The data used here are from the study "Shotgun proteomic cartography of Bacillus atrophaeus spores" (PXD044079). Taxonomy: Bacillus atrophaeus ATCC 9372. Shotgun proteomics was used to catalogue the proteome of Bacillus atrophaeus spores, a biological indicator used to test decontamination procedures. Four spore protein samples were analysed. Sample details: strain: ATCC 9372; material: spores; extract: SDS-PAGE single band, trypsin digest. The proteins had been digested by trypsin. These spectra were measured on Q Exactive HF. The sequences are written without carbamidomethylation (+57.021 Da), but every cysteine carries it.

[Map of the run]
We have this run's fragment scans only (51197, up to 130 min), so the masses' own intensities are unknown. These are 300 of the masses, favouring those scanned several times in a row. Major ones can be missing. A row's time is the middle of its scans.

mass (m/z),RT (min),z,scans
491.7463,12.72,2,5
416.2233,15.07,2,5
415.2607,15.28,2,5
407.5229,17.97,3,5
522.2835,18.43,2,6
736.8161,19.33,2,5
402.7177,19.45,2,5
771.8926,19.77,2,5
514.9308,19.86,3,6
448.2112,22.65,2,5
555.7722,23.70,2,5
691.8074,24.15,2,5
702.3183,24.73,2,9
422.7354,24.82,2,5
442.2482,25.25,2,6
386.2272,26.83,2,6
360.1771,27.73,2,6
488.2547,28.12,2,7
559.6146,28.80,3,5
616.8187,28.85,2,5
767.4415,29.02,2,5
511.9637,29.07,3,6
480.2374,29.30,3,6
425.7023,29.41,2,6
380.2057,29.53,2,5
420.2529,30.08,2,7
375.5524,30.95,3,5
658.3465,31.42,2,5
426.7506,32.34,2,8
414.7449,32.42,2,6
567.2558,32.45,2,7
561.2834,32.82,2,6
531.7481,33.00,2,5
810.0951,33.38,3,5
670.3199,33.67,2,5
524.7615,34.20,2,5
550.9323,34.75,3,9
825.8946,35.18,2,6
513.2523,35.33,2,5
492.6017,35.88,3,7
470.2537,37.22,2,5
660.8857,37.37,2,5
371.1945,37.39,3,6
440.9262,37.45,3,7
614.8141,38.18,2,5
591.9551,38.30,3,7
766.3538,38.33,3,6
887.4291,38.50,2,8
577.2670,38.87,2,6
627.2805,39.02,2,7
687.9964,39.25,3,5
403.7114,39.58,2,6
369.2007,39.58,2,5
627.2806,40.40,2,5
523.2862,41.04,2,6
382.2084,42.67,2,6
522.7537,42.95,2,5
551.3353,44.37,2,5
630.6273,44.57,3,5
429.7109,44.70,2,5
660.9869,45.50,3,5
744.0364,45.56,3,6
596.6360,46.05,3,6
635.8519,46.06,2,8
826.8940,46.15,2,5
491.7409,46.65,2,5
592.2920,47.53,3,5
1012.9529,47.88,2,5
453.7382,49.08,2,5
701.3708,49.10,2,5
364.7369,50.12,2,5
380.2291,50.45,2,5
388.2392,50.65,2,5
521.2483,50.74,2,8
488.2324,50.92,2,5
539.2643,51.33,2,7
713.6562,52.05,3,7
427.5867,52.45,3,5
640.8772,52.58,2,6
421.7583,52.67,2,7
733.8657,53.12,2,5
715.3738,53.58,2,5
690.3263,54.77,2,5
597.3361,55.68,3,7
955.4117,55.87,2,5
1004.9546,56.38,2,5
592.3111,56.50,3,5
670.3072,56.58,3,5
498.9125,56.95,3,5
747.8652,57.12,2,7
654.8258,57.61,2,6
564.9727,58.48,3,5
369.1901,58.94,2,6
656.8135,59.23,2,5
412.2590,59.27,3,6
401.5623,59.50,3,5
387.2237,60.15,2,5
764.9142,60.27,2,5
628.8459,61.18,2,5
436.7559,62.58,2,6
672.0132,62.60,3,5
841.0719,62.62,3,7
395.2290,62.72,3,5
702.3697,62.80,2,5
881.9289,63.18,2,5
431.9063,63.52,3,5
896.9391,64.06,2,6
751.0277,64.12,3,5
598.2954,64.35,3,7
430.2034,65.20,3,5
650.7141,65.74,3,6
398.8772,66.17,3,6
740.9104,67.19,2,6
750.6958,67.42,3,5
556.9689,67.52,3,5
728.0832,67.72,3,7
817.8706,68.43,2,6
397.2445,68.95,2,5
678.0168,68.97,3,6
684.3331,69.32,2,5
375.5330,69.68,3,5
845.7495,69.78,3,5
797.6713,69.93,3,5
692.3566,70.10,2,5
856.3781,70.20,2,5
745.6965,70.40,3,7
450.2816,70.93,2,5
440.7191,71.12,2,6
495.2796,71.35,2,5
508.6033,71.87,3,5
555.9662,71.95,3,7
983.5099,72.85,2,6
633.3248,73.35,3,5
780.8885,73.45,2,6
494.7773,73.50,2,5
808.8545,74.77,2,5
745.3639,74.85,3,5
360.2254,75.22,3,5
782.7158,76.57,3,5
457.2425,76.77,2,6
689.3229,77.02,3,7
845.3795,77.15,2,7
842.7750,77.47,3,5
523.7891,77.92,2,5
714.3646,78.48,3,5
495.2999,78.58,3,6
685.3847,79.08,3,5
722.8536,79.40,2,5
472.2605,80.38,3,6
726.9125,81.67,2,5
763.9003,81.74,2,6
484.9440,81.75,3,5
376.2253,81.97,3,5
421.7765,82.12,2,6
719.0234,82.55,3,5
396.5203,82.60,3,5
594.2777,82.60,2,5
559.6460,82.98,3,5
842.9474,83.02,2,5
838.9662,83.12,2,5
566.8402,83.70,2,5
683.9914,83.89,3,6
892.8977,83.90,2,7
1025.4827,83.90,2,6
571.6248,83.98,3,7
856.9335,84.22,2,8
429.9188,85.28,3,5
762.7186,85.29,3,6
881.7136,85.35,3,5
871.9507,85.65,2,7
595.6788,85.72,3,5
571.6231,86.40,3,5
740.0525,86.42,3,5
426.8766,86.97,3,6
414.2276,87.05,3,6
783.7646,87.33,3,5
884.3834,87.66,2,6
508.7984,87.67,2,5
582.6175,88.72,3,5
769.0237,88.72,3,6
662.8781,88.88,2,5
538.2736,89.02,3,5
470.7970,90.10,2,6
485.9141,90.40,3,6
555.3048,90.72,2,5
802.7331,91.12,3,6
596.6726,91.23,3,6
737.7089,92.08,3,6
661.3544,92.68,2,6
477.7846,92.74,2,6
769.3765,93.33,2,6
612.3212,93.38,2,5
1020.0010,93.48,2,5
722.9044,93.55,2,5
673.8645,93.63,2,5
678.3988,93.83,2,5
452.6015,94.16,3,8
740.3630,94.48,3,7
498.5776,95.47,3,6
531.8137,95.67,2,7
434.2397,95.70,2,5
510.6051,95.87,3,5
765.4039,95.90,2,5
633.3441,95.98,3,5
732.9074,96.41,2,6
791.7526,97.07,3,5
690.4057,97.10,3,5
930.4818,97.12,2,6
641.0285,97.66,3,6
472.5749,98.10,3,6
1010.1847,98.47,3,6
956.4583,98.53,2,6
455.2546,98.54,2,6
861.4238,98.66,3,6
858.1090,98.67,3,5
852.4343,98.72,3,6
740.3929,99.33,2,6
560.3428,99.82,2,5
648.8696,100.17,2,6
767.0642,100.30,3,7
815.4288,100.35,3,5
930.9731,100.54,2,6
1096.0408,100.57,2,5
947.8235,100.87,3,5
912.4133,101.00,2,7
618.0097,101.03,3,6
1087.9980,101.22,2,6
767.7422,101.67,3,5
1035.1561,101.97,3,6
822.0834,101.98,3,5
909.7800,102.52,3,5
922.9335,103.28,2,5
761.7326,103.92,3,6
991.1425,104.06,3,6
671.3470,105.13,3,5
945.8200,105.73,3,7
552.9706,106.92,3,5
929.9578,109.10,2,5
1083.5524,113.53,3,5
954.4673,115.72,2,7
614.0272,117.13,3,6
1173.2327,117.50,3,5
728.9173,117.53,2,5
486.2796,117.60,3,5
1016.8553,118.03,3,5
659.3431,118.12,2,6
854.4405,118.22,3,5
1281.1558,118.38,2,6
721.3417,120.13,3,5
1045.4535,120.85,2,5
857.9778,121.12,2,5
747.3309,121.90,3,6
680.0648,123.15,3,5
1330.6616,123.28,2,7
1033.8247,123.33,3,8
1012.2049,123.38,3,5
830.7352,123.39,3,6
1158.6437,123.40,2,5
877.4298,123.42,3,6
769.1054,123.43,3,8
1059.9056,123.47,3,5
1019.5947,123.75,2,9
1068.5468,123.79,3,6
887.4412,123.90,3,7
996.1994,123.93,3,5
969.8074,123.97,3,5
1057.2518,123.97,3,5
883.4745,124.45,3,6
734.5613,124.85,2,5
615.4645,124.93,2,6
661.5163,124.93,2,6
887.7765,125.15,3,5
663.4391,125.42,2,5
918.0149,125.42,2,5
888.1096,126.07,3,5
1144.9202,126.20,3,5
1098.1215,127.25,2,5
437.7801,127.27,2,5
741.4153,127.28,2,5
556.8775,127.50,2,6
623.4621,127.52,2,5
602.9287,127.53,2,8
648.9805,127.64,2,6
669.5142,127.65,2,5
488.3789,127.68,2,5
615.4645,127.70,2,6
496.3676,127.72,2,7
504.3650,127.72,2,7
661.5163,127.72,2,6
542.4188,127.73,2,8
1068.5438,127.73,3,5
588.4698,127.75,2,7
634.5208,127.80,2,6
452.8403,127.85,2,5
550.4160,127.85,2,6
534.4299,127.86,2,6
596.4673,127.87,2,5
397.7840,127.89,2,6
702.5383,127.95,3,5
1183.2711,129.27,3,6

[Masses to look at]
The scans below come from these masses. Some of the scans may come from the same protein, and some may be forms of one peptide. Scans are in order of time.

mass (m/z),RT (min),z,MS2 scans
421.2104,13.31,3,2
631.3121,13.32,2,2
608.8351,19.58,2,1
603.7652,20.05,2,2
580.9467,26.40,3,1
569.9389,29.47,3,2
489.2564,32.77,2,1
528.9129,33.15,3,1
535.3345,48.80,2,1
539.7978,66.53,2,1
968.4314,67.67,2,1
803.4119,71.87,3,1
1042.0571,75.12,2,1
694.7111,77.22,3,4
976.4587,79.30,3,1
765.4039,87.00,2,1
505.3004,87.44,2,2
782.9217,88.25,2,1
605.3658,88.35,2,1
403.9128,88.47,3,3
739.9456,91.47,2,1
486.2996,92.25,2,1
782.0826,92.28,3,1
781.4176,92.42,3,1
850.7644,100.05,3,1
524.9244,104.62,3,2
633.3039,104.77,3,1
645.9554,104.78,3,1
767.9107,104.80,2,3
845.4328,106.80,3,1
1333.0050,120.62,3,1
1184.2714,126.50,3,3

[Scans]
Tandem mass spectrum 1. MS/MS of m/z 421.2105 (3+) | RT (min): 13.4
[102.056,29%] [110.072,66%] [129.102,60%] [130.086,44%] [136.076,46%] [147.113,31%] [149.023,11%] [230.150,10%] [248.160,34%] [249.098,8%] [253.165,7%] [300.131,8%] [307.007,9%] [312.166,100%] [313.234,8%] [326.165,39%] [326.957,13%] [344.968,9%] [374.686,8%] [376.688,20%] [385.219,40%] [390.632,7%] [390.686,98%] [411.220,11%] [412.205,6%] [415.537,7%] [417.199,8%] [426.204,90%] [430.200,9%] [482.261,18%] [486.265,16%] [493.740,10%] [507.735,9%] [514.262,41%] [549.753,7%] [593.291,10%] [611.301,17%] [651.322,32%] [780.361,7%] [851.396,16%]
Best match: IRDEHEAYTK, probability 0.99
Protein: Rieske [2Fe-2S] oxygenase (BATR1942_02845, A0ABM5LUR7)
Identified fragments: imm(E) 102.056, imm(H) 110.072, y1-H2O 129.102, y1-NH3 130.086, imm(Y) 136.076, y1 147.113, y2-H2O 230.150, y2 248.160, b2-NH3 253.165, b5²⁺ 326.165, y6²⁺ 374.686, b3 385.219, b6²⁺ 390.686, y3 411.220, p-NH3³⁺ 415.537, b7-H2O²⁺ 417.199, b7²⁺ 426.204, y7-H2O²⁺ 430.200, y4 482.261, a4 486.265, b8²⁺ 507.735, b4 514.262, b9-NH3²⁺ 549.753, y5-H2O 593.291, y5 611.301, b5 651.322, b6 780.361, b7 851.396

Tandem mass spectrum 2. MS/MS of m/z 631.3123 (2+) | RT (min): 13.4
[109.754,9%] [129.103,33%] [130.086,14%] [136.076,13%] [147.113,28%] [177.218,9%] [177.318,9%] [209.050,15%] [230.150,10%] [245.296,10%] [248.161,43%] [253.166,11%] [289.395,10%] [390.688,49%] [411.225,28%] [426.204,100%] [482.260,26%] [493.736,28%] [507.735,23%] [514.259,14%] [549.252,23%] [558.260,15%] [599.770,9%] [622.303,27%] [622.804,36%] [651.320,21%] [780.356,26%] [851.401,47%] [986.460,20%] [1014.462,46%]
The same neutral mass as scan 1, at another charge and at about the same time. Shared peaks include scan 1's b6²⁺, b7, b7²⁺, b8²⁺, y1, y2, y3 and y4.
Best match: IRDEHEAYTK, probability 0.99
Protein: Rieske [2Fe-2S] oxygenase (BATR1942_02845, A0ABM5LUR7)
Identified fragments: y1-H2O 129.103, y1-NH3 130.086, imm(Y) 136.076, y1 147.113, y2-H2O 230.150, y2 248.161, b2-NH3 253.166, b6²⁺ 390.688, y3 411.225, b7²⁺ 426.204, y4 482.260, b8²⁺ 507.735, b4 514.259, b9-H2O²⁺ 549.252, b9²⁺ 558.260, p-H2O²⁺ 622.303, p-NH3²⁺ 622.804, b5 651.320, b6 780.356, b7 851.401, b8 1014.462

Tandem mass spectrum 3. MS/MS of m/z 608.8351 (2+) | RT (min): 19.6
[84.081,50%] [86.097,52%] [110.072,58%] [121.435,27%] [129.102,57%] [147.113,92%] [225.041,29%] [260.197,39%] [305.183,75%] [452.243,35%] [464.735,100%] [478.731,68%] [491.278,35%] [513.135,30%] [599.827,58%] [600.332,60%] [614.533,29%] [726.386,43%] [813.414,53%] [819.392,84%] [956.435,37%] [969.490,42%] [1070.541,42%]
Best match: RAEQAAVSVGTK, probability 0.90
Protein: Dipeptide ABC transporter ATP-binding protein (BATR1942_04160, A0ABM5LVV0)
Identified fragments: imm(K-NH3) 84.081, y1-H2O 129.102, y1 147.113, y3 305.183, y5 491.278, p-H2O²⁺ 599.827, p-NH3²⁺ 600.332, b7 726.386, b8 813.414, b10 969.490, b11 1070.541

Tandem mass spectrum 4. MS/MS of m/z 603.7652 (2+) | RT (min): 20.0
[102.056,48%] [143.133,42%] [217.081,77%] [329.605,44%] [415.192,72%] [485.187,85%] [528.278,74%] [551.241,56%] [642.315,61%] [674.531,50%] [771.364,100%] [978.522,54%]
Best match: REEIGGESNES, probability 0.99
Protein: Large ribosomal subunit protein uL16 (rplP, A0ABN3ZGY1)
Identified fragments: imm(E) 102.056, y2-H2O 217.081, b3 415.192, b4 528.278, b10²⁺ 551.241, b6 642.315, b7 771.364

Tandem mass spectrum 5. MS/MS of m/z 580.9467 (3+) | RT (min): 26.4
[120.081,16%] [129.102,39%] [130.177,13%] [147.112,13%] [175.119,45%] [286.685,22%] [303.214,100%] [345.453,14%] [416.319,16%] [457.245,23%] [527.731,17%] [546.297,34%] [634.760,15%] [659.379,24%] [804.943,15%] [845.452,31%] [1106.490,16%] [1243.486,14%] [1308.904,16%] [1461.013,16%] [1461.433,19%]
Best match: STSHSVHCWLQDKR, probability 0.90
Protein: Dipeptide ABC transporter ATP-binding protein (BATR1942_04160, A0ABM5LVV0)
Identified fragments: y1 175.119, y2 303.214, y4 546.297, y5 659.379, y6 845.452

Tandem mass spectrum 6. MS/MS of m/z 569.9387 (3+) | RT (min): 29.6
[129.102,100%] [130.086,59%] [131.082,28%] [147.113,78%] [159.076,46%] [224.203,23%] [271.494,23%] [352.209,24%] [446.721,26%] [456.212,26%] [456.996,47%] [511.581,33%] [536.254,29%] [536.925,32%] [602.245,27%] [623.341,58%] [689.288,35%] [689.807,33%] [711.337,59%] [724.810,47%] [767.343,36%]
Best match: TGQGKEMSEHYEALK, probability 0.90
Protein: Rieske [2Fe-2S] oxygenase (BATR1942_02845, A0ABM5LUR7)
Identified fragments: y1-H2O 129.102, y1-NH3 130.086, a2 131.082, y1 147.113, b2 159.076, y14³⁺ 536.254, y5 623.341, b12²⁺ 689.288, y12²⁺ 711.337, b13²⁺ 724.810

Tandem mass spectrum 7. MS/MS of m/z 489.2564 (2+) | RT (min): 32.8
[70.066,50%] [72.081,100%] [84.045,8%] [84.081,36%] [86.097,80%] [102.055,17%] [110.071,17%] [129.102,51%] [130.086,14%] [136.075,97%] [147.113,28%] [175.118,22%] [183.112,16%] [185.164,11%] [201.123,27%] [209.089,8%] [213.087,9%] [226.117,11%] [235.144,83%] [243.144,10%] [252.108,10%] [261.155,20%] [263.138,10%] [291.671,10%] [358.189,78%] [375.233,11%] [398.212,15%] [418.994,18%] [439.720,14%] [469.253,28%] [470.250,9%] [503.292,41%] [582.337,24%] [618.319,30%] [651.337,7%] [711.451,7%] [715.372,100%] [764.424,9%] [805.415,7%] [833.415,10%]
Best match: VYPDQTVR, probability 0.99
Protein: Dipeptide ABC transporter ATP-binding protein (BATR1942_04160, A0ABM5LVV0)
Identified fragments: imm(P) 70.066, imm(V) 72.081, imm(Q-NH3) 84.045, imm(Y) 136.075, y1 175.118, int(TV-H2O) 183.112, int(TV) 201.123, int(PD) 213.087, a2 235.144, y4-H2O²⁺ 243.144, b2 263.138, y6²⁺ 358.189, y3 375.233, y7²⁺ 439.720, y4 503.292, y5 618.319, y6 715.372

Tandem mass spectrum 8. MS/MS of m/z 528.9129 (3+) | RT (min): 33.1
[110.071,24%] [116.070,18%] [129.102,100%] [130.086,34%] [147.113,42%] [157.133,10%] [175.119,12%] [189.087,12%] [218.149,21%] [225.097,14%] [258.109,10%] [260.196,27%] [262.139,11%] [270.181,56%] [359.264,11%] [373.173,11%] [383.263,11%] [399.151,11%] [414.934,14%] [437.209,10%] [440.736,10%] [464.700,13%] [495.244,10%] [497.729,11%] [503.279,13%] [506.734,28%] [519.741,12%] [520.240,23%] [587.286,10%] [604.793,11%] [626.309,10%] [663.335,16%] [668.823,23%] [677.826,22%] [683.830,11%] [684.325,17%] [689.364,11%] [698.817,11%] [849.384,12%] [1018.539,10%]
Compared with scan 5, the neutral mass is about 156.10 Da lighter. Shifted by that mass: scan 5's y2 to 147.113 (y1 here), y5 to 503.279 (y4 here), y6 to 689.364 (y5 here).
Best match: STSHSVHCWLQDK, probability 0.99
Protein: Dipeptide ABC transporter ATP-binding protein (BATR1942_04160, A0ABM5LVV0)
Identified fragments: imm(H) 110.071, y1-H2O 129.102, y1-NH3 130.086, y1 147.113, b2 189.087, b3-H2O 258.109, y2 262.139, y3-NH3 373.173, y10³⁺ 437.209, y4 503.279, y5 689.364, y11²⁺ 698.817, y6 849.384

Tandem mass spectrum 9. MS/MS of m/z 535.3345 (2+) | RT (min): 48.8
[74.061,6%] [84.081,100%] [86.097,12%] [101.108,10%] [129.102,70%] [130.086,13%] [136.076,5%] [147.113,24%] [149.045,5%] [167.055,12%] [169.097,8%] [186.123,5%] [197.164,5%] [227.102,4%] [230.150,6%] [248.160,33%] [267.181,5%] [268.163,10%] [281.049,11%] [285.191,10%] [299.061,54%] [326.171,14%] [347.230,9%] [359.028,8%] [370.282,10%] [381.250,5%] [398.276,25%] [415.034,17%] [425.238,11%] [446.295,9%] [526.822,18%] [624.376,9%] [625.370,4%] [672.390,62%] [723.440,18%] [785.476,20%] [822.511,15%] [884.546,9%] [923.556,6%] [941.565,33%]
Best match: KGVLPEVVTK, probability 0.99
Protein: Rieske [2Fe-2S] oxygenase (BATR1942_02845, A0ABM5LUR7)
Identified fragments: imm(T) 74.061, imm(K-NH3) 84.081, imm(L/I) 86.097, a1 101.108, y1-H2O 129.102, y1-NH3 130.086, y1 147.113, b2-NH3 169.097, b2 186.123, int(PE) 227.102, y2-H2O 230.150, y2 248.160, b3-H2O 267.181, b3-NH3 268.163, b3 285.191, int(PEV) 326.171, y3 347.230, a4 370.282, b4-NH3 381.250, b4 398.276, int(PEVV) 425.238, y4 446.295, p-NH3²⁺ 526.822, b6 624.376, y6 672.390, b7 723.440, y7 785.476, b8 822.511, y8 884.546, b9 923.556, y9 941.565

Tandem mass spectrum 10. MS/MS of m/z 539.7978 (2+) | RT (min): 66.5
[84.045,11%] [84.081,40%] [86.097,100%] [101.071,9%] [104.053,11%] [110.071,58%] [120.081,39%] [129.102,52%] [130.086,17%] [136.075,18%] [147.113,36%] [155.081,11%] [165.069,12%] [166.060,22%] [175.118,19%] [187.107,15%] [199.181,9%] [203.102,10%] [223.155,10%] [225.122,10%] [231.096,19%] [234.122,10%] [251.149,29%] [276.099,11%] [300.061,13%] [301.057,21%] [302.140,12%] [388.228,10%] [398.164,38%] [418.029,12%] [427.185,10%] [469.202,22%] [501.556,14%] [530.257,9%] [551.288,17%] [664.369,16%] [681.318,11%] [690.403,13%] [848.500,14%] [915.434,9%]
Best match: TEALLYAAAR, probability 0.99
Protein: Thymidylate kinase (tmk, A0ABM5M3E0)
Identified fragments: imm(E-H2O) 84.045, imm(L/I) 86.097, imm(Y) 136.075, y1 175.118, a2 203.102, b2 231.096, b3 302.140, y4 388.228, y5 551.288, y6 664.369, y8 848.500

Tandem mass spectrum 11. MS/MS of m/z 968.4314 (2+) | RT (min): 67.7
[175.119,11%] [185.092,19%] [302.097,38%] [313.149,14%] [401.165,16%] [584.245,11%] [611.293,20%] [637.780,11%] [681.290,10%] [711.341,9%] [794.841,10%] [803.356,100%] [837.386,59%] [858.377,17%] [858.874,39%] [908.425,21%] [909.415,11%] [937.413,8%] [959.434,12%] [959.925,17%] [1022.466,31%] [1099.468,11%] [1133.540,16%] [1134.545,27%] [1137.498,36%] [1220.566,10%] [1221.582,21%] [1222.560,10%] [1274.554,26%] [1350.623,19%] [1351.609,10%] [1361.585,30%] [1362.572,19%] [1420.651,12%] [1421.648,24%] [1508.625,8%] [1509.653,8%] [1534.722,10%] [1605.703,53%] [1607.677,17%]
Best match: TTQPFSHDNAPESYWR, probability 0.99
Protein: Rieske [2Fe-2S] oxygenase (BATR1942_02845, A0ABM5LUR7)
Identified fragments: y1 175.119, b2-H2O 185.092, b3-H2O 313.149, int(PFSHD) 584.245, y4 611.293, y10²⁺ 637.780, y11²⁺ 681.290, y13-NH3²⁺ 794.841, y13²⁺ 803.356, y6 837.386, y14-H2O²⁺ 858.377, y14-NH3²⁺ 858.874, y7 908.425, p-H2O²⁺ 959.434, p-NH3²⁺ 959.925, y8 1022.466, b10 1099.468, y9 1137.498, y10 1274.554, y11 1361.585, y13 1605.703

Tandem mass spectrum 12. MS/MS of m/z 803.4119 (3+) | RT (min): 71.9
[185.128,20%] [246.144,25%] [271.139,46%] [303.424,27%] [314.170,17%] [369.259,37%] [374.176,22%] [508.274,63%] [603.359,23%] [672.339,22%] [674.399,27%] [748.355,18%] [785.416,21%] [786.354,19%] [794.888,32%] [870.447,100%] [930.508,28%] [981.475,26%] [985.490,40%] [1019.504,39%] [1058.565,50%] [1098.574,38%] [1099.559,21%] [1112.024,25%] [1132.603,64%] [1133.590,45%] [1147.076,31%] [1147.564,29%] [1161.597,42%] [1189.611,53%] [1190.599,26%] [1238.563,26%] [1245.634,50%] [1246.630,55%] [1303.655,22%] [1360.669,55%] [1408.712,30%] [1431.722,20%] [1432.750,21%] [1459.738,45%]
Best match: IAEIGTREDIFYQPQHPYTK as its M+2 isotope, probability 0.90
Protein: Dipeptide ABC transporter ATP-binding protein (BATR1942_04160, A0ABM5LVV0)
Identified fragments: b2 185.128, b3 314.170, y4 508.274, y7 870.447, y8-NH3 981.475, b9 985.490, b10 1098.574, y19²⁺ 1147.076, b11 1245.634, b11 13C 1246.630, b12 1408.712

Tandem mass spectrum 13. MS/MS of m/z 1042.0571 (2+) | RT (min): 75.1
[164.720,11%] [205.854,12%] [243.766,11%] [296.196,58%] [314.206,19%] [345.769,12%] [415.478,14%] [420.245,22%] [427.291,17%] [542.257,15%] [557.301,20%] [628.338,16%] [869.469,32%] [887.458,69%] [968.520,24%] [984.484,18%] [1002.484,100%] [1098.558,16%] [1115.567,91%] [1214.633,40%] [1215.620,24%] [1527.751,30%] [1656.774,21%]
Best match: VTLIEANQVLN(+0.98)GTTAHTTAK, probability 0.99
Protein: Rieske [2Fe-2S] oxygenase (BATR1942_02845, A0ABM5LUR7)
Identified fragments: b3-H2O 296.196, b3 314.206, y4 420.245, b4 427.291, y5 557.301, y6 628.338, b8 869.469, y9 887.458, y10 1002.484, y11 1115.567, y12 1214.633

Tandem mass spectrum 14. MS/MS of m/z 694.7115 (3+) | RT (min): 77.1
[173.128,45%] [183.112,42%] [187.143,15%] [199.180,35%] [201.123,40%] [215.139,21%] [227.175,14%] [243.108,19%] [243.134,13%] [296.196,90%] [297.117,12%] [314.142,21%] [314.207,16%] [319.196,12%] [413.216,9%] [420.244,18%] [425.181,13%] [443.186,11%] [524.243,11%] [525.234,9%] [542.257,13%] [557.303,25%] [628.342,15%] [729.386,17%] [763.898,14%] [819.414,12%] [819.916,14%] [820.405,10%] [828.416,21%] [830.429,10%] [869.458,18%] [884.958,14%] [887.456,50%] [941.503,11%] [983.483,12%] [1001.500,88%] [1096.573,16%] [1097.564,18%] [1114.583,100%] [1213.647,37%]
Against scan 13, this peptide measures about 0.99 Da lighter. Recurring here: that scan's b3, y4, y5, y6 and y9. Shifted by that mass: that scan's y10 to 1001.500, y11 to 1114.583, y12 to 1213.647.
Best match: VTLIEANQVLNGTTAHTTAK, probability 0.99
Protein: Rieske [2Fe-2S] oxygenase (BATR1942_02845, A0ABM5LUR7)
Identified fragments: a2 173.128, b2-H2O 183.112, int(TL-CO) 187.143, int(LI-CO) 199.180, b2 201.123, int(TL) 215.139, int(LI) 227.175, int(NQ) 243.108, int(IE) 243.134, b3-H2O 296.196, int(ANQ) 314.142, b3 314.207, y3 319.196, int(ANQV) 413.216, y4 420.244, int(EANQ) 443.186, y5 557.303, y6 628.342, y7 729.386, y15²⁺ 763.898, y16-H2O²⁺ 819.414, y16-H2O²⁺ 13C 819.916, y16²⁺ 828.416, y8 830.429, y17²⁺ 884.958, y9 887.456, y18²⁺ 941.503, y10-H2O 983.483, y10 1001.500, y11-H2O 1096.573, y11-NH3 1097.564, y11 1114.583, y12 1213.647

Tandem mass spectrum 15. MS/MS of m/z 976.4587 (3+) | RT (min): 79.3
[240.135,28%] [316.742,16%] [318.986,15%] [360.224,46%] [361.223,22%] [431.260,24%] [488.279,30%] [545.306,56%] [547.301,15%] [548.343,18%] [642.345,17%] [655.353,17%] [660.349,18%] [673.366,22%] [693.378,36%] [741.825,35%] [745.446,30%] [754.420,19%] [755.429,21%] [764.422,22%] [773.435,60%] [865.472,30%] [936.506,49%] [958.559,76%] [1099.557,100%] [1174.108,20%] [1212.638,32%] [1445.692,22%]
Best match: EKQISCDFTEQDAYIYATSESSVKK, probability 0.90
Protein: Rieske [2Fe-2S] oxygenase (BATR1942_02845, A0ABM5LUR7)
Identified fragments: b2-H2O 240.135, y5 548.343, y6-NH3 660.349, y7 764.422, y8 865.472, y9 936.506, y10 1099.557, y11 1212.638

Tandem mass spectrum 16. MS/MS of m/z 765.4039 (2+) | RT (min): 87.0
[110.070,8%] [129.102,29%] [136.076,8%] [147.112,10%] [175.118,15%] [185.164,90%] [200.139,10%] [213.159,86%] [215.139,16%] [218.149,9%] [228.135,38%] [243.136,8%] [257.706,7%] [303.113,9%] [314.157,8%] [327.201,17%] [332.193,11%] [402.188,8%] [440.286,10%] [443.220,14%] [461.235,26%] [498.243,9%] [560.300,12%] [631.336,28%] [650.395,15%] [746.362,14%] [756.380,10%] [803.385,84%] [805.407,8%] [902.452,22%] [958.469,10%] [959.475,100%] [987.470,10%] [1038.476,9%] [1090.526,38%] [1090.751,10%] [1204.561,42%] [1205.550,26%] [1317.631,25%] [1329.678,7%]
Best match: unassigned

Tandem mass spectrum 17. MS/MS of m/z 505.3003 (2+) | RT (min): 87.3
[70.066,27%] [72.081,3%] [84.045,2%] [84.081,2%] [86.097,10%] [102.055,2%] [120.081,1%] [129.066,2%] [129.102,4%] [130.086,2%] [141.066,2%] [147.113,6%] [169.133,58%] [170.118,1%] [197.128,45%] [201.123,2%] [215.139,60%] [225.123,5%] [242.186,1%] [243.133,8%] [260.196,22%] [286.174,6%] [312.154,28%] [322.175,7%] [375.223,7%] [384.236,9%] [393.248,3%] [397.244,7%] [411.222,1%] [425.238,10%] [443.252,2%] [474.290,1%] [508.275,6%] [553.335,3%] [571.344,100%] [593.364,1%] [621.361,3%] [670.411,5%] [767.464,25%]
Best match: ELPVPVDIK, probability 0.99
Protein: Rieske [2Fe-2S] oxygenase (BATR1942_02845, A0ABM5LUR7)
Identified fragments: imm(P) 70.066, imm(V) 72.081, imm(E-H2O) 84.045, imm(K-NH3) 84.081, imm(L/I) 86.097, a1 102.055, y1-H2O 129.102, y1-NH3 130.086, y1 147.113, int(PV-CO) 169.133, int(PV) 197.128, a2 215.139, b2-H2O 225.123, y2-H2O 242.186, b2 243.133, y2 260.196, y5²⁺ 286.174, int(PVD) 312.154, b3-H2O 322.175, y3 375.223, y7²⁺ 384.236, int(PVPV) 393.248, int(VPVD) 411.222, int(PVDI) 425.238, y4 474.290, int(PVPVD) 508.275, y5-H2O 553.335, y5 571.344, int(PVPVDI) 621.361, y6 670.411, y7 767.464

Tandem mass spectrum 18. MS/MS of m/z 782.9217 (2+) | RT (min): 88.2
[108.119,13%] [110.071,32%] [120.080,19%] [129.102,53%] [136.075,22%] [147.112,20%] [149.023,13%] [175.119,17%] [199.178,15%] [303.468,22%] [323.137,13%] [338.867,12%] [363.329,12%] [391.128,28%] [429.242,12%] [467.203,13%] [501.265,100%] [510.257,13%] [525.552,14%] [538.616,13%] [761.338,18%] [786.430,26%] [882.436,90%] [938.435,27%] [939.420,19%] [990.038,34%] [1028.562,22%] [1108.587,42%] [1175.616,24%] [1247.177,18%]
Best match: no confident match

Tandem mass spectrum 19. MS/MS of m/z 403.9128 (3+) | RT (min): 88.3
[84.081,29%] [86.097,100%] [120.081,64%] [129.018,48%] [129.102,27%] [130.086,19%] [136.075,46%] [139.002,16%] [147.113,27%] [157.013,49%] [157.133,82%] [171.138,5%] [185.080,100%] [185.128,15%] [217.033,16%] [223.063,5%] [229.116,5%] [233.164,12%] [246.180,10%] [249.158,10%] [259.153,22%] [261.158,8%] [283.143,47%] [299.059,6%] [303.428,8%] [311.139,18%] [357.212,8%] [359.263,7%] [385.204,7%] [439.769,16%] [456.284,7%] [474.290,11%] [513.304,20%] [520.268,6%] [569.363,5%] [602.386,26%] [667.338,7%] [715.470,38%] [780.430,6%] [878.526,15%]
Best match: ALFYIKDIVK, probability 0.99
Protein: Rieske [2Fe-2S] oxygenase (BATR1942_02845, A0ABM5LUR7)
Identified fragments: imm(K-NH3) 84.081, imm(L/I) 86.097, imm(F) 120.081, y1-H2O 129.102, y1-NH3 130.086, imm(Y) 136.075, y1 147.113, a2 157.133, b2 185.128, int(DI) 229.116, int(LF-CO) 233.164, y2 246.180, int(LF) 261.158, int(FY-CO) 283.143, int(FY) 311.139, int(IKD) 357.212, y3 359.263, y7²⁺ 439.769, y4-H2O 456.284, y4 474.290, y8²⁺ 513.304, y5 602.386, y6 715.470, y7 878.526

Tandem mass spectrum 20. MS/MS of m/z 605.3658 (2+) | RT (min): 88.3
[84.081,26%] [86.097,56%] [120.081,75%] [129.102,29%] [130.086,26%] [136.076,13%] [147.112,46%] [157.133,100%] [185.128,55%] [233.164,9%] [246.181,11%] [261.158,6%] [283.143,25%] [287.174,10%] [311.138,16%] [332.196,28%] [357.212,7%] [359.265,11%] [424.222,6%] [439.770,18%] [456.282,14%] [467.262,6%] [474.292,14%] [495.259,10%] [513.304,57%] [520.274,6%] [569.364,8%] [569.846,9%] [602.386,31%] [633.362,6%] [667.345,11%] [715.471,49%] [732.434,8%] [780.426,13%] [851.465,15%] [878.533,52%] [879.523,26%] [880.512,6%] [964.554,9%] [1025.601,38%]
The same neutral mass as scan 19, in a different charge state and at about the same time. Recurring here: that scan's y2, y3, y4, y5, y6, y7, y7²⁺ and y8²⁺.
Best match: ALFYIKDIVK, probability 0.99
Protein: Rieske [2Fe-2S] oxygenase (BATR1942_02845, A0ABM5LUR7)
Identified fragments: imm(K-NH3) 84.081, imm(L/I) 86.097, imm(F) 120.081, y1-H2O 129.102, y1-NH3 130.086, imm(Y) 136.076, y1 147.112, a2 157.133, b2 185.128, int(LF-CO) 233.164, y2 246.181, int(LF) 261.158, int(FY-CO) 283.143, int(FY) 311.138, b3 332.196, int(IKD) 357.212, y3 359.265, int(LFY) 424.222, y7²⁺ 439.770, y4-H2O 456.282, a4 467.262, y4 474.292, b4 495.259, y8²⁺ 513.304, int(YIKD) 520.274, y9²⁺ 569.846, y5 602.386, y6 715.471, b7 851.465, y7 878.533, b8 964.554, y8 1025.601

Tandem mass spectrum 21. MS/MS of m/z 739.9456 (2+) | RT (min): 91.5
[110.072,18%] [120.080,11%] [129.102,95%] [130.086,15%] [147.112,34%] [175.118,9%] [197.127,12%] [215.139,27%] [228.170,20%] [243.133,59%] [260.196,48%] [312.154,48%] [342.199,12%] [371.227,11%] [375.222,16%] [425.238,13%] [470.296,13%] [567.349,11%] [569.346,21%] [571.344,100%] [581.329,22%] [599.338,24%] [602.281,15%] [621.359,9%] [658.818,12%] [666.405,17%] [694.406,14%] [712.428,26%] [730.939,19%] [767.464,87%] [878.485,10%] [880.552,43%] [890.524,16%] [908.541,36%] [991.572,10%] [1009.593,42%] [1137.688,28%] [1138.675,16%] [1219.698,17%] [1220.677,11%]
Relative to scan 17, the neutral mass is about 469.29 Da heavier. The peaks in common include that scan's b2, y1, y2, y3, y5 and y7.
Best match: ELVKELPVPVDIK, probability 0.99
Protein: Rieske [2Fe-2S] oxygenase (BATR1942_02845, A0ABM5LUR7)
Identified fragments: y1-H2O 129.102, y1-NH3 130.086, y1 147.112, int(PV) 197.127, a2 215.139, int(VK) 228.170, b2 243.133, y2 260.196, int(PVD) 312.154, b3 342.199, int(KEL) 371.227, y3 375.222, int(PVDI) 425.238, b4 470.296, y10²⁺ 569.346, y5 571.344, b5-H2O 581.329, b5 599.338, int(PVPVDI) 621.359, b6-H2O 694.406, b6 712.428, p-H2O²⁺ 730.939, y7 767.464, y8 880.552, b8-H2O 890.524, b8 908.541, y9-H2O 991.572, y9 1009.593, y10 1137.688, b11 1219.698

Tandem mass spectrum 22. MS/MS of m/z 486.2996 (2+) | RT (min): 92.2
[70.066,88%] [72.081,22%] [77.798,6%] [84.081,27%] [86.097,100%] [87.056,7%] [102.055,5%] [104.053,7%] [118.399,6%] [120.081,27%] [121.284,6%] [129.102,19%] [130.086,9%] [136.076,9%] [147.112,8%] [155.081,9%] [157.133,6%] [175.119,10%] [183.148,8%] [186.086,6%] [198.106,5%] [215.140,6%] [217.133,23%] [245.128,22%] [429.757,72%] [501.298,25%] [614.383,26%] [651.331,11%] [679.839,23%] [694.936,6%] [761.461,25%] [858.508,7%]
Best match: IPFIGPISK, probability 0.99
Protein: Rieske [2Fe-2S] oxygenase (BATR1942_02845, A0ABM5LUR7)
Identified fragments: imm(P) 70.066, imm(K-NH3) 84.081, imm(L/I) 86.097, imm(F) 120.081, y1-H2O 129.102, y1-NH3 130.086, y1 147.112, int(GP) 155.081, a2 183.148, int(PF-CO) 217.133, int(PF) 245.128, y8²⁺ 429.757, y5 501.298, y6 614.383, y7 761.461, y8 858.508

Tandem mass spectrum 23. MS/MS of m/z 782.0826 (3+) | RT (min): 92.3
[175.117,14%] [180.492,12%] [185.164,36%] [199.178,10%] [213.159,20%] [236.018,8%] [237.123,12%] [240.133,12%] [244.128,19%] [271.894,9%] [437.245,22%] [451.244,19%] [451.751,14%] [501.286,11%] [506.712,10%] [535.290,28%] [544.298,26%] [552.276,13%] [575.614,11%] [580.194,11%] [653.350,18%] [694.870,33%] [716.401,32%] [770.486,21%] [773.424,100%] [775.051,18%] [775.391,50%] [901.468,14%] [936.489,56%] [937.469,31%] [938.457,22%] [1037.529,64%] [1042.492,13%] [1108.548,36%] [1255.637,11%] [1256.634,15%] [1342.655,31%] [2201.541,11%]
Best match: VLSVHDLHVSFATYGGSVQAVR as its M+2 isotope, probability 0.90
Protein: Dipeptide ABC transporter ATP-binding protein (BATR1942_04160, A0ABM5LVV0)
Identified fragments: y1 175.117, a2 185.164, b2 213.159, int(GSV) 244.128, int(LSVH) 437.245, b8²⁺ 451.244, b10-H2O²⁺ 535.290, b10²⁺ 544.298, b12²⁺ 653.350, b13-H2O²⁺ 694.870, y7 716.401, y8 773.424, y9 936.489, y10 1037.529, y12 1255.637, y12 13C 1256.634, y13 1342.655

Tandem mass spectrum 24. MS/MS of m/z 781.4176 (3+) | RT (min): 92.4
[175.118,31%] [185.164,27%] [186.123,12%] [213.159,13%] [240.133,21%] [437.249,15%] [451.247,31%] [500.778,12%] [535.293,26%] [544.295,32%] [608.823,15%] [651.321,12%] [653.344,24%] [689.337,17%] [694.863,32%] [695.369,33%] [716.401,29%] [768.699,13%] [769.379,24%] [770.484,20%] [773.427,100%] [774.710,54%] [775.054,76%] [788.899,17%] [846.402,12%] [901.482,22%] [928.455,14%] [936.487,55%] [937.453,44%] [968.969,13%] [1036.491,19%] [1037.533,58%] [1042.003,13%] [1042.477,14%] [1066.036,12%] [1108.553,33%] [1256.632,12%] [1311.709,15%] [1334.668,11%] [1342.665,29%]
Best match: VLSVHDLHVSFATYGGSVQAVR, probability 0.90
Protein: Dipeptide ABC transporter ATP-binding protein (BATR1942_04160, A0ABM5LVV0)
Identified fragments: y1 175.118, a2 185.164, b2 213.159, int(LSVH) 437.249, b8²⁺ 451.247, b9²⁺ 500.778, b10-H2O²⁺ 535.293, b10²⁺ 544.295, b11-H2O²⁺ 608.823, b12²⁺ 653.344, b13-H2O²⁺ 694.863, b13-H2O²⁺ 13C 695.369, y7 716.401, y8 773.427, b8 901.482, y9 936.487, y10 1037.533, y11 1108.553, y13 1342.665

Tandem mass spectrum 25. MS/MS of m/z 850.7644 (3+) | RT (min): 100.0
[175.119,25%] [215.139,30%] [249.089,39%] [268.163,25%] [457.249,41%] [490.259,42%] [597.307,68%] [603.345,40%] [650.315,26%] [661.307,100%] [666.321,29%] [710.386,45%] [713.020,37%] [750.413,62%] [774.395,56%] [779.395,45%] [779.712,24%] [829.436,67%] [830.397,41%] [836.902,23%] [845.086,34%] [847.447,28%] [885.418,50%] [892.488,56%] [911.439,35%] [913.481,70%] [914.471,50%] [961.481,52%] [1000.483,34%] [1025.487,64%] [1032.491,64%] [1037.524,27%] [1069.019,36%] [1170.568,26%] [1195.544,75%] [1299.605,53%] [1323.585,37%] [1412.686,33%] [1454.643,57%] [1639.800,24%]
Best match: ITAQHDLIYDELINHIGM(+15.99)PNAR, probability 0.99
Protein: Rieske [2Fe-2S] oxygenase (BATR1942_02845, A0ABM5LUR7)
Identified fragments: y1 175.119, b2 215.139, b3-H2O 268.163, y4 457.249, y6-CH4SO 597.307, b11²⁺ 650.315, y6 661.307, b6 666.321, y7-CH4SO 710.386, y7 774.395, b7 779.395, p-NH3³⁺ 845.086, y8-CH4SO 847.447, b8 892.488, y8 911.439, y17²⁺ 1000.483, y9 1025.487, b9-H2O 1037.524, y18²⁺ 1069.019, b10 1170.568, b11 1299.605, b12 1412.686, b14 1639.800

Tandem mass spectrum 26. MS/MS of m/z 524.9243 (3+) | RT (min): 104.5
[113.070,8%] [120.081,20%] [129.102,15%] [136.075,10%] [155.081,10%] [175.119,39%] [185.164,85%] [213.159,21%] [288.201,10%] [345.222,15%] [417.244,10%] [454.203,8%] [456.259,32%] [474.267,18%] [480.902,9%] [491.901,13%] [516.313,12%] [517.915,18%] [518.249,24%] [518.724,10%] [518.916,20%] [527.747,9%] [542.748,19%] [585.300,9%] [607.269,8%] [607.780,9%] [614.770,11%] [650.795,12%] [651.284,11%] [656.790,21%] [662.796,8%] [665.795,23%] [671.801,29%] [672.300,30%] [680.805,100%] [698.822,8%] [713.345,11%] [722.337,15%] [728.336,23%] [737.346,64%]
Best match: VLFEISGVSEEVAR + a calcium ion in place of two protons (+37.947 Da) (site open), probability 0.90
Protein: Large ribosomal subunit protein uL16 (rplP, A0ABN3ZGY1)
Identified fragments: imm(F) 120.081, y1 175.119, a2 185.164, b2 213.159, y3 345.222, y12³⁺ 454.203, y4-H2O 456.259, y4 474.267, y13³⁺ 491.901, p-H2O³⁺ 518.916, y10²⁺ 542.748, y11²⁺ 607.269, y12-H2O²⁺ 671.801, y12-H2O²⁺ 13C 672.300, y12²⁺ 680.805, y13-H2O²⁺ 728.336, y13²⁺ 737.346

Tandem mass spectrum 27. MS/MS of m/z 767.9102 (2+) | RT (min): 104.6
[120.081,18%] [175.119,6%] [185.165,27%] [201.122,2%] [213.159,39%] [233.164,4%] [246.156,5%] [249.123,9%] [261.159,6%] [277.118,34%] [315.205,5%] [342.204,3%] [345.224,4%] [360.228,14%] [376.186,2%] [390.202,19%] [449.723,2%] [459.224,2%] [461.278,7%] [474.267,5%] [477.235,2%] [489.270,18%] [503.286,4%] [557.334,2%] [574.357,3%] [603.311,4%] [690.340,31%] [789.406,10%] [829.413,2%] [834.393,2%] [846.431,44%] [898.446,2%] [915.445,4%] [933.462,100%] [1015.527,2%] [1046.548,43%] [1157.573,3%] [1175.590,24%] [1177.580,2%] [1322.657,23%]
Against scan 26, this peptide measures about 37.95 Da lighter. Recurring here: scan 26's b2, y1, y3 and y4.
Best match: VLFEISGVSEEVAR, probability 0.99
Protein: Large ribosomal subunit protein uL16 (rplP, A0ABN3ZGY1)
Identified fragments: imm(F) 120.081, y1 175.119, a2 185.165, int(IS) 201.122, b2 213.159, int(LF-CO) 233.164, y2 246.156, int(FE-CO) 249.123, int(LF) 261.159, int(FE) 277.118, y3 345.224, b3 360.228, int(LFE) 390.202, a4 461.278, y4 474.267, int(FEIS) 477.235, b4 489.270, int(LFEI) 503.286, y5 603.311, y6 690.340, y7 789.406, y8 846.431, y9-H2O 915.445, y9 933.462, y10 1046.548, y11-H2O 1157.573, y11 1175.590, y12 1322.657

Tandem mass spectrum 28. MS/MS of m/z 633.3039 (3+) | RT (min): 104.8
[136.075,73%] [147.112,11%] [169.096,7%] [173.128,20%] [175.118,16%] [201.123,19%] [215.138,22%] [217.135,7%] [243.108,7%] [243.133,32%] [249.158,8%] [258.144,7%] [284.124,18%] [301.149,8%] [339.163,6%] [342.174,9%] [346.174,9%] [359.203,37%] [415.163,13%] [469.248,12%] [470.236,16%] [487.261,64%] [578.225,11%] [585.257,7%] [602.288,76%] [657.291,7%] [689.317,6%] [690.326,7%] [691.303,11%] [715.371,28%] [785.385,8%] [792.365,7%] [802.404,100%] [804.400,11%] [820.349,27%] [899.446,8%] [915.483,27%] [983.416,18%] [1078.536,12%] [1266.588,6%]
Best match: IEYPEGMYLSIDQPSR, probability 0.99
Protein: Rieske [2Fe-2S] oxygenase (BATR1942_02845, A0ABM5LUR7)
Identified fragments: imm(Y) 136.075, int(LS-CO) 173.128, y1 175.118, int(LS) 201.123, a2 215.138, b2 243.133, int(PEG) 284.124, y3-NH3 342.174, y3 359.203, int(PEGM) 415.163, y4-H2O 469.248, y4-NH3 470.236, y4 487.261, int(PEGMY) 578.225, y5-NH3 585.257, y5 602.288, b6 689.317, y6 715.371, y7 802.404, b7 820.349, y8 915.483, b8 983.416

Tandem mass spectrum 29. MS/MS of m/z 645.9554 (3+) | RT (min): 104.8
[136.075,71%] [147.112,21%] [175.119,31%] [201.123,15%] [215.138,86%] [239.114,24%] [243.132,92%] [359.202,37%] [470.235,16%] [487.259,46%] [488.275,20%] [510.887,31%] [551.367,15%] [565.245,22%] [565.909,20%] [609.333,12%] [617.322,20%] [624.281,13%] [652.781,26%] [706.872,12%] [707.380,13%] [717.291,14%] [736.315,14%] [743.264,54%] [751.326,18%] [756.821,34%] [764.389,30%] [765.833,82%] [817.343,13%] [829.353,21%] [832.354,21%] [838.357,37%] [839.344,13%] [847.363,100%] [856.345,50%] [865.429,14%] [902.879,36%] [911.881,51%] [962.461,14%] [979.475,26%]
Against scan 28, the neutral mass is about 37.95 Da heavier. Recurring here: that scan's b2, y1, y3 and y4.
Best match: IEYPEGMYLSIDQPSR with a calcium ion in place of two protons (+37.947 Da) (unlocalised), probability 0.90
Protein: Rieske [2Fe-2S] oxygenase (BATR1942_02845, A0ABM5LUR7)
Identified fragments: imm(Y) 136.075, y1 175.119, int(LS) 201.123, a2 215.138, b2 243.132, y3 359.202, y4-NH3 470.235, y4 487.259, y13³⁺ 510.887, y14³⁺ 565.245, y11²⁺ 652.781, y13-H2O²⁺ 756.821, y13²⁺ 765.833, y14-H2O²⁺ 838.357, y14²⁺ 847.363, y15-H2O²⁺ 902.879, y15²⁺ 911.881

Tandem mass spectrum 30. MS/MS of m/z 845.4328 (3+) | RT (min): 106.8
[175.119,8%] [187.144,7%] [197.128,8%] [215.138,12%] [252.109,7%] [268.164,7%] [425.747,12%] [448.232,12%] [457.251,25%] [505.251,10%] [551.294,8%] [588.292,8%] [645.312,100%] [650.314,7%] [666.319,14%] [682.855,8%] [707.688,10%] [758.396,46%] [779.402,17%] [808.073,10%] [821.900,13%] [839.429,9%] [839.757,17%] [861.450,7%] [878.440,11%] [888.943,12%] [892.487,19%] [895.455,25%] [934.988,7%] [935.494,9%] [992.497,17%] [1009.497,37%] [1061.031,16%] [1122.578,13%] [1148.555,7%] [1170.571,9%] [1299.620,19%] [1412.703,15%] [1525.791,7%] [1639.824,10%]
Against scan 25, this peptide measures about 15.99 Da lighter. Shared peaks include that scan's b8, b10, b11, b11²⁺, b12, b14, y1 and y4. Shifted by that mass, divided by the ion's charge: scan 25's y6 to 645.312, y7 to 758.396, y8 to 895.455, y9 to 1009.497, y17²⁺ to 992.497.
Best match: ITAQHDLIYDELINHIGMPNAR, probability 0.99
Protein: Rieske [2Fe-2S] oxygenase (BATR1942_02845, A0ABM5LUR7)
Identified fragments: y1 175.119, a2 187.144, b2-H2O 197.128, b2 215.138, int(NH) 252.109, b3-H2O 268.164, y8²⁺ 448.232, y4 457.251, y9²⁺ 505.251, b5 551.294, y5 588.292, y6 645.312, b11²⁺ 650.314, b6 666.319, y12²⁺ 682.855, y7 758.396, b7 779.402, y14²⁺ 821.900, p-H2O³⁺ 839.429, p-NH3³⁺ 839.757, y15²⁺ 878.440, b15²⁺ 888.943, b8 892.487, y8 895.455, y16²⁺ 934.988, y16²⁺ 13C 935.494, y17²⁺ 992.497, y9 1009.497, y18²⁺ 1061.031, y10 1122.578, b10 1170.571, b11 1299.620, b12 1412.703, b13 1525.791, b14 1639.824

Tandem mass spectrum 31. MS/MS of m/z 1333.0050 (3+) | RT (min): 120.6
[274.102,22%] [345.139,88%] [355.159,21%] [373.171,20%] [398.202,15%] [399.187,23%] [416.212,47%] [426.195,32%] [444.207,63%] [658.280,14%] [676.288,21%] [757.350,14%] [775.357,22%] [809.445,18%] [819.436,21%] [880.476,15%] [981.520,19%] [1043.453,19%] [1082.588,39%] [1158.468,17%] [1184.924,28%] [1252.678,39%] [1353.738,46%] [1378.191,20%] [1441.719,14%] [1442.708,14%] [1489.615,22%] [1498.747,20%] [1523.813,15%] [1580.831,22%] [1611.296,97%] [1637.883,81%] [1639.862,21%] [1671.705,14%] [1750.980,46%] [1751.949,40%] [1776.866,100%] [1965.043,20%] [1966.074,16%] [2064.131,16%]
Best match: ASADVPSFPELQEDTETDVTIIGGGITGITTAYELTKR as its M+1 isotope, probability 0.90
Protein: Rieske [2Fe-2S] oxygenase (BATR1942_02845, A0ABM5LUR7)
Identified fragments: int(SAD) 274.102, b4 345.139, int(SADV) 373.171, int(DVPS) 399.187, a5 416.212, b5-H2O 426.195, b5 444.207, b8-H2O 757.350, b8 775.357, y6 809.445, y16²⁺ 819.436, y7 880.476, y8 981.520, y9 1082.588, y11 1252.678, y12 1353.738, y27²⁺ 1441.719, y14 1523.813, y15 1580.831, y30²⁺ 1611.296, y16 1637.883, y17 1750.980, y33²⁺ 1776.866, y20 2064.131

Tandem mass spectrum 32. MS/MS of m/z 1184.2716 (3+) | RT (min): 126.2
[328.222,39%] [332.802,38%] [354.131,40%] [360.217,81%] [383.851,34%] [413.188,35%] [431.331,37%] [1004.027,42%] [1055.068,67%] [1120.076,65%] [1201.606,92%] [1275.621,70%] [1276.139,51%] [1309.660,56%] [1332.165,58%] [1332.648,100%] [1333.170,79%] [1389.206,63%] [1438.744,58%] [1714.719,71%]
Best match: unassigned

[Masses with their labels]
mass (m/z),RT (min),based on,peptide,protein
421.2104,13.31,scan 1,IRDEHEAYTK,Rieske [2Fe-2S] oxygenase (A0ABM5LUR7)
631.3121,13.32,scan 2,IRDEHEAYTK,Rieske [2Fe-2S] oxygenase (A0ABM5LUR7)
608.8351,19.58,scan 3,RAEQAAVSVGTK,Dipeptide ABC transporter ATP-binding protein (A0ABM5LVV0)
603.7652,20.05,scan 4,REEIGGESNES,rplP
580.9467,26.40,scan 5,STSHSVHCWLQDKR,Dipeptide ABC transporter ATP-binding protein (A0ABM5LVV0)
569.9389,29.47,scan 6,TGQGKEMSEHYEALK,Rieske [2Fe-2S] oxygenase (A0ABM5LUR7)
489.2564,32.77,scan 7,VYPDQTVR,Dipeptide ABC transporter ATP-binding protein (A0ABM5LVV0)
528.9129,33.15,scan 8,STSHSVHCWLQDK,Dipeptide ABC transporter ATP-binding protein (A0ABM5LVV0)
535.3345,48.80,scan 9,KGVLPEVVTK,Rieske [2Fe-2S] oxygenase (A0ABM5LUR7)
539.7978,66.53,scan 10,TEALLYAAAR,tmk
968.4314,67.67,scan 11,TTQPFSHDNAPESYWR,Rieske [2Fe-2S] oxygenase (A0ABM5LUR7)
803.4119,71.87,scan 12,IAEIGTREDIFYQPQHPYTK as its M+2 isotope,Dipeptide ABC transporter ATP-binding protein (A0ABM5LVV0)
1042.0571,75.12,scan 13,VTLIEANQVLN(+0.98)GTTAHTTAK,Rieske [2Fe-2S] oxygenase (A0ABM5LUR7)
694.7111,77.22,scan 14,VTLIEANQVLNGTTAHTTAK,Rieske [2Fe-2S] oxygenase (A0ABM5LUR7)
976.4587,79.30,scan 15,EKQISCDFTEQDAYIYATSESSVKK,Rieske [2Fe-2S] oxygenase (A0ABM5LUR7)
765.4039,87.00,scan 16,unknown,-
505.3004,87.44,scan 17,ELPVPVDIK,Rieske [2Fe-2S] oxygenase (A0ABM5LUR7)
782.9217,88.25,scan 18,unknown,-
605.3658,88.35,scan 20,ALFYIKDIVK,Rieske [2Fe-2S] oxygenase (A0ABM5LUR7)
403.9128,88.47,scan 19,ALFYIKDIVK,Rieske [2Fe-2S] oxygenase (A0ABM5LUR7)
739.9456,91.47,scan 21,ELVKELPVPVDIK,Rieske [2Fe-2S] oxygenase (A0ABM5LUR7)
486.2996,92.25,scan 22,IPFIGPISK,Rieske [2Fe-2S] oxygenase (A0ABM5LUR7)
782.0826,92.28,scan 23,VLSVHDLHVSFATYGGSVQAVR as its M+2 isotope,Dipeptide ABC transporter ATP-binding protein (A0ABM5LVV0)
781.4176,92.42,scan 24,VLSVHDLHVSFATYGGSVQAVR,Dipeptide ABC transporter ATP-binding protein (A0ABM5LVV0)
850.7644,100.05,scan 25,ITAQHDLIYDELINHIGM(+15.99)PNAR,Rieske [2Fe-2S] oxygenase (A0ABM5LUR7)
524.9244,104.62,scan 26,VLFEISGVSEEVAR with a calcium ion in place of two protons (+37.947 Da); the site is not settled,rplP
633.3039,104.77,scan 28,IEYPEGMYLSIDQPSR,Rieske [2Fe-2S] oxygenase (A0ABM5LUR7)
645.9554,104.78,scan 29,"IEYPEGMYLSIDQPSR and a calcium ion in place of two protons (+37.947 Da), position not fixed by the fragments",Rieske [2Fe-2S] oxygenase (A0ABM5LUR7)
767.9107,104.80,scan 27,VLFEISGVSEEVAR,rplP
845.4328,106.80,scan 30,ITAQHDLIYDELINHIGMPNAR,Rieske [2Fe-2S] oxygenase (A0ABM5LUR7)
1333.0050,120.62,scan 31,ASADVPSFPELQEDTETDVTIIGGGITGITTAYELTKR as its M+1 isotope,Rieske [2Fe-2S] oxygenase (A0ABM5LUR7)
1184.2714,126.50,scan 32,unknown,-

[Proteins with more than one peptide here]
- Scans 1, 2, 6, 9, 11, 13, 14, 15, 17, 19, 20, 21, 22, 25, 28, 29, 30 and 31: 13 peptides of Rieske [2Fe-2S] oxygenase (BATR1942_02845, A0ABM5LUR7). These scans cover residues 2-55, 59-100, 109-153, 159-171, 213-222, 265-280, 302-316 and 343-351 of its 510 residues.
- Scans 3, 5, 7, 8, 12, 23 and 24: 6 peptides of Dipeptide ABC transporter ATP-binding protein (BATR1942_04160, A0ABM5LVV0). These scans cover residues 4-25, 234-253 and 302-334 of its 337 residues.
- Scans 4, 26 and 27: 2 peptides of Large ribosomal subunit protein uL16 (rplP, A0ABN3ZGY1). These scans cover residues 102-115 and 134-144 of its 144 residues.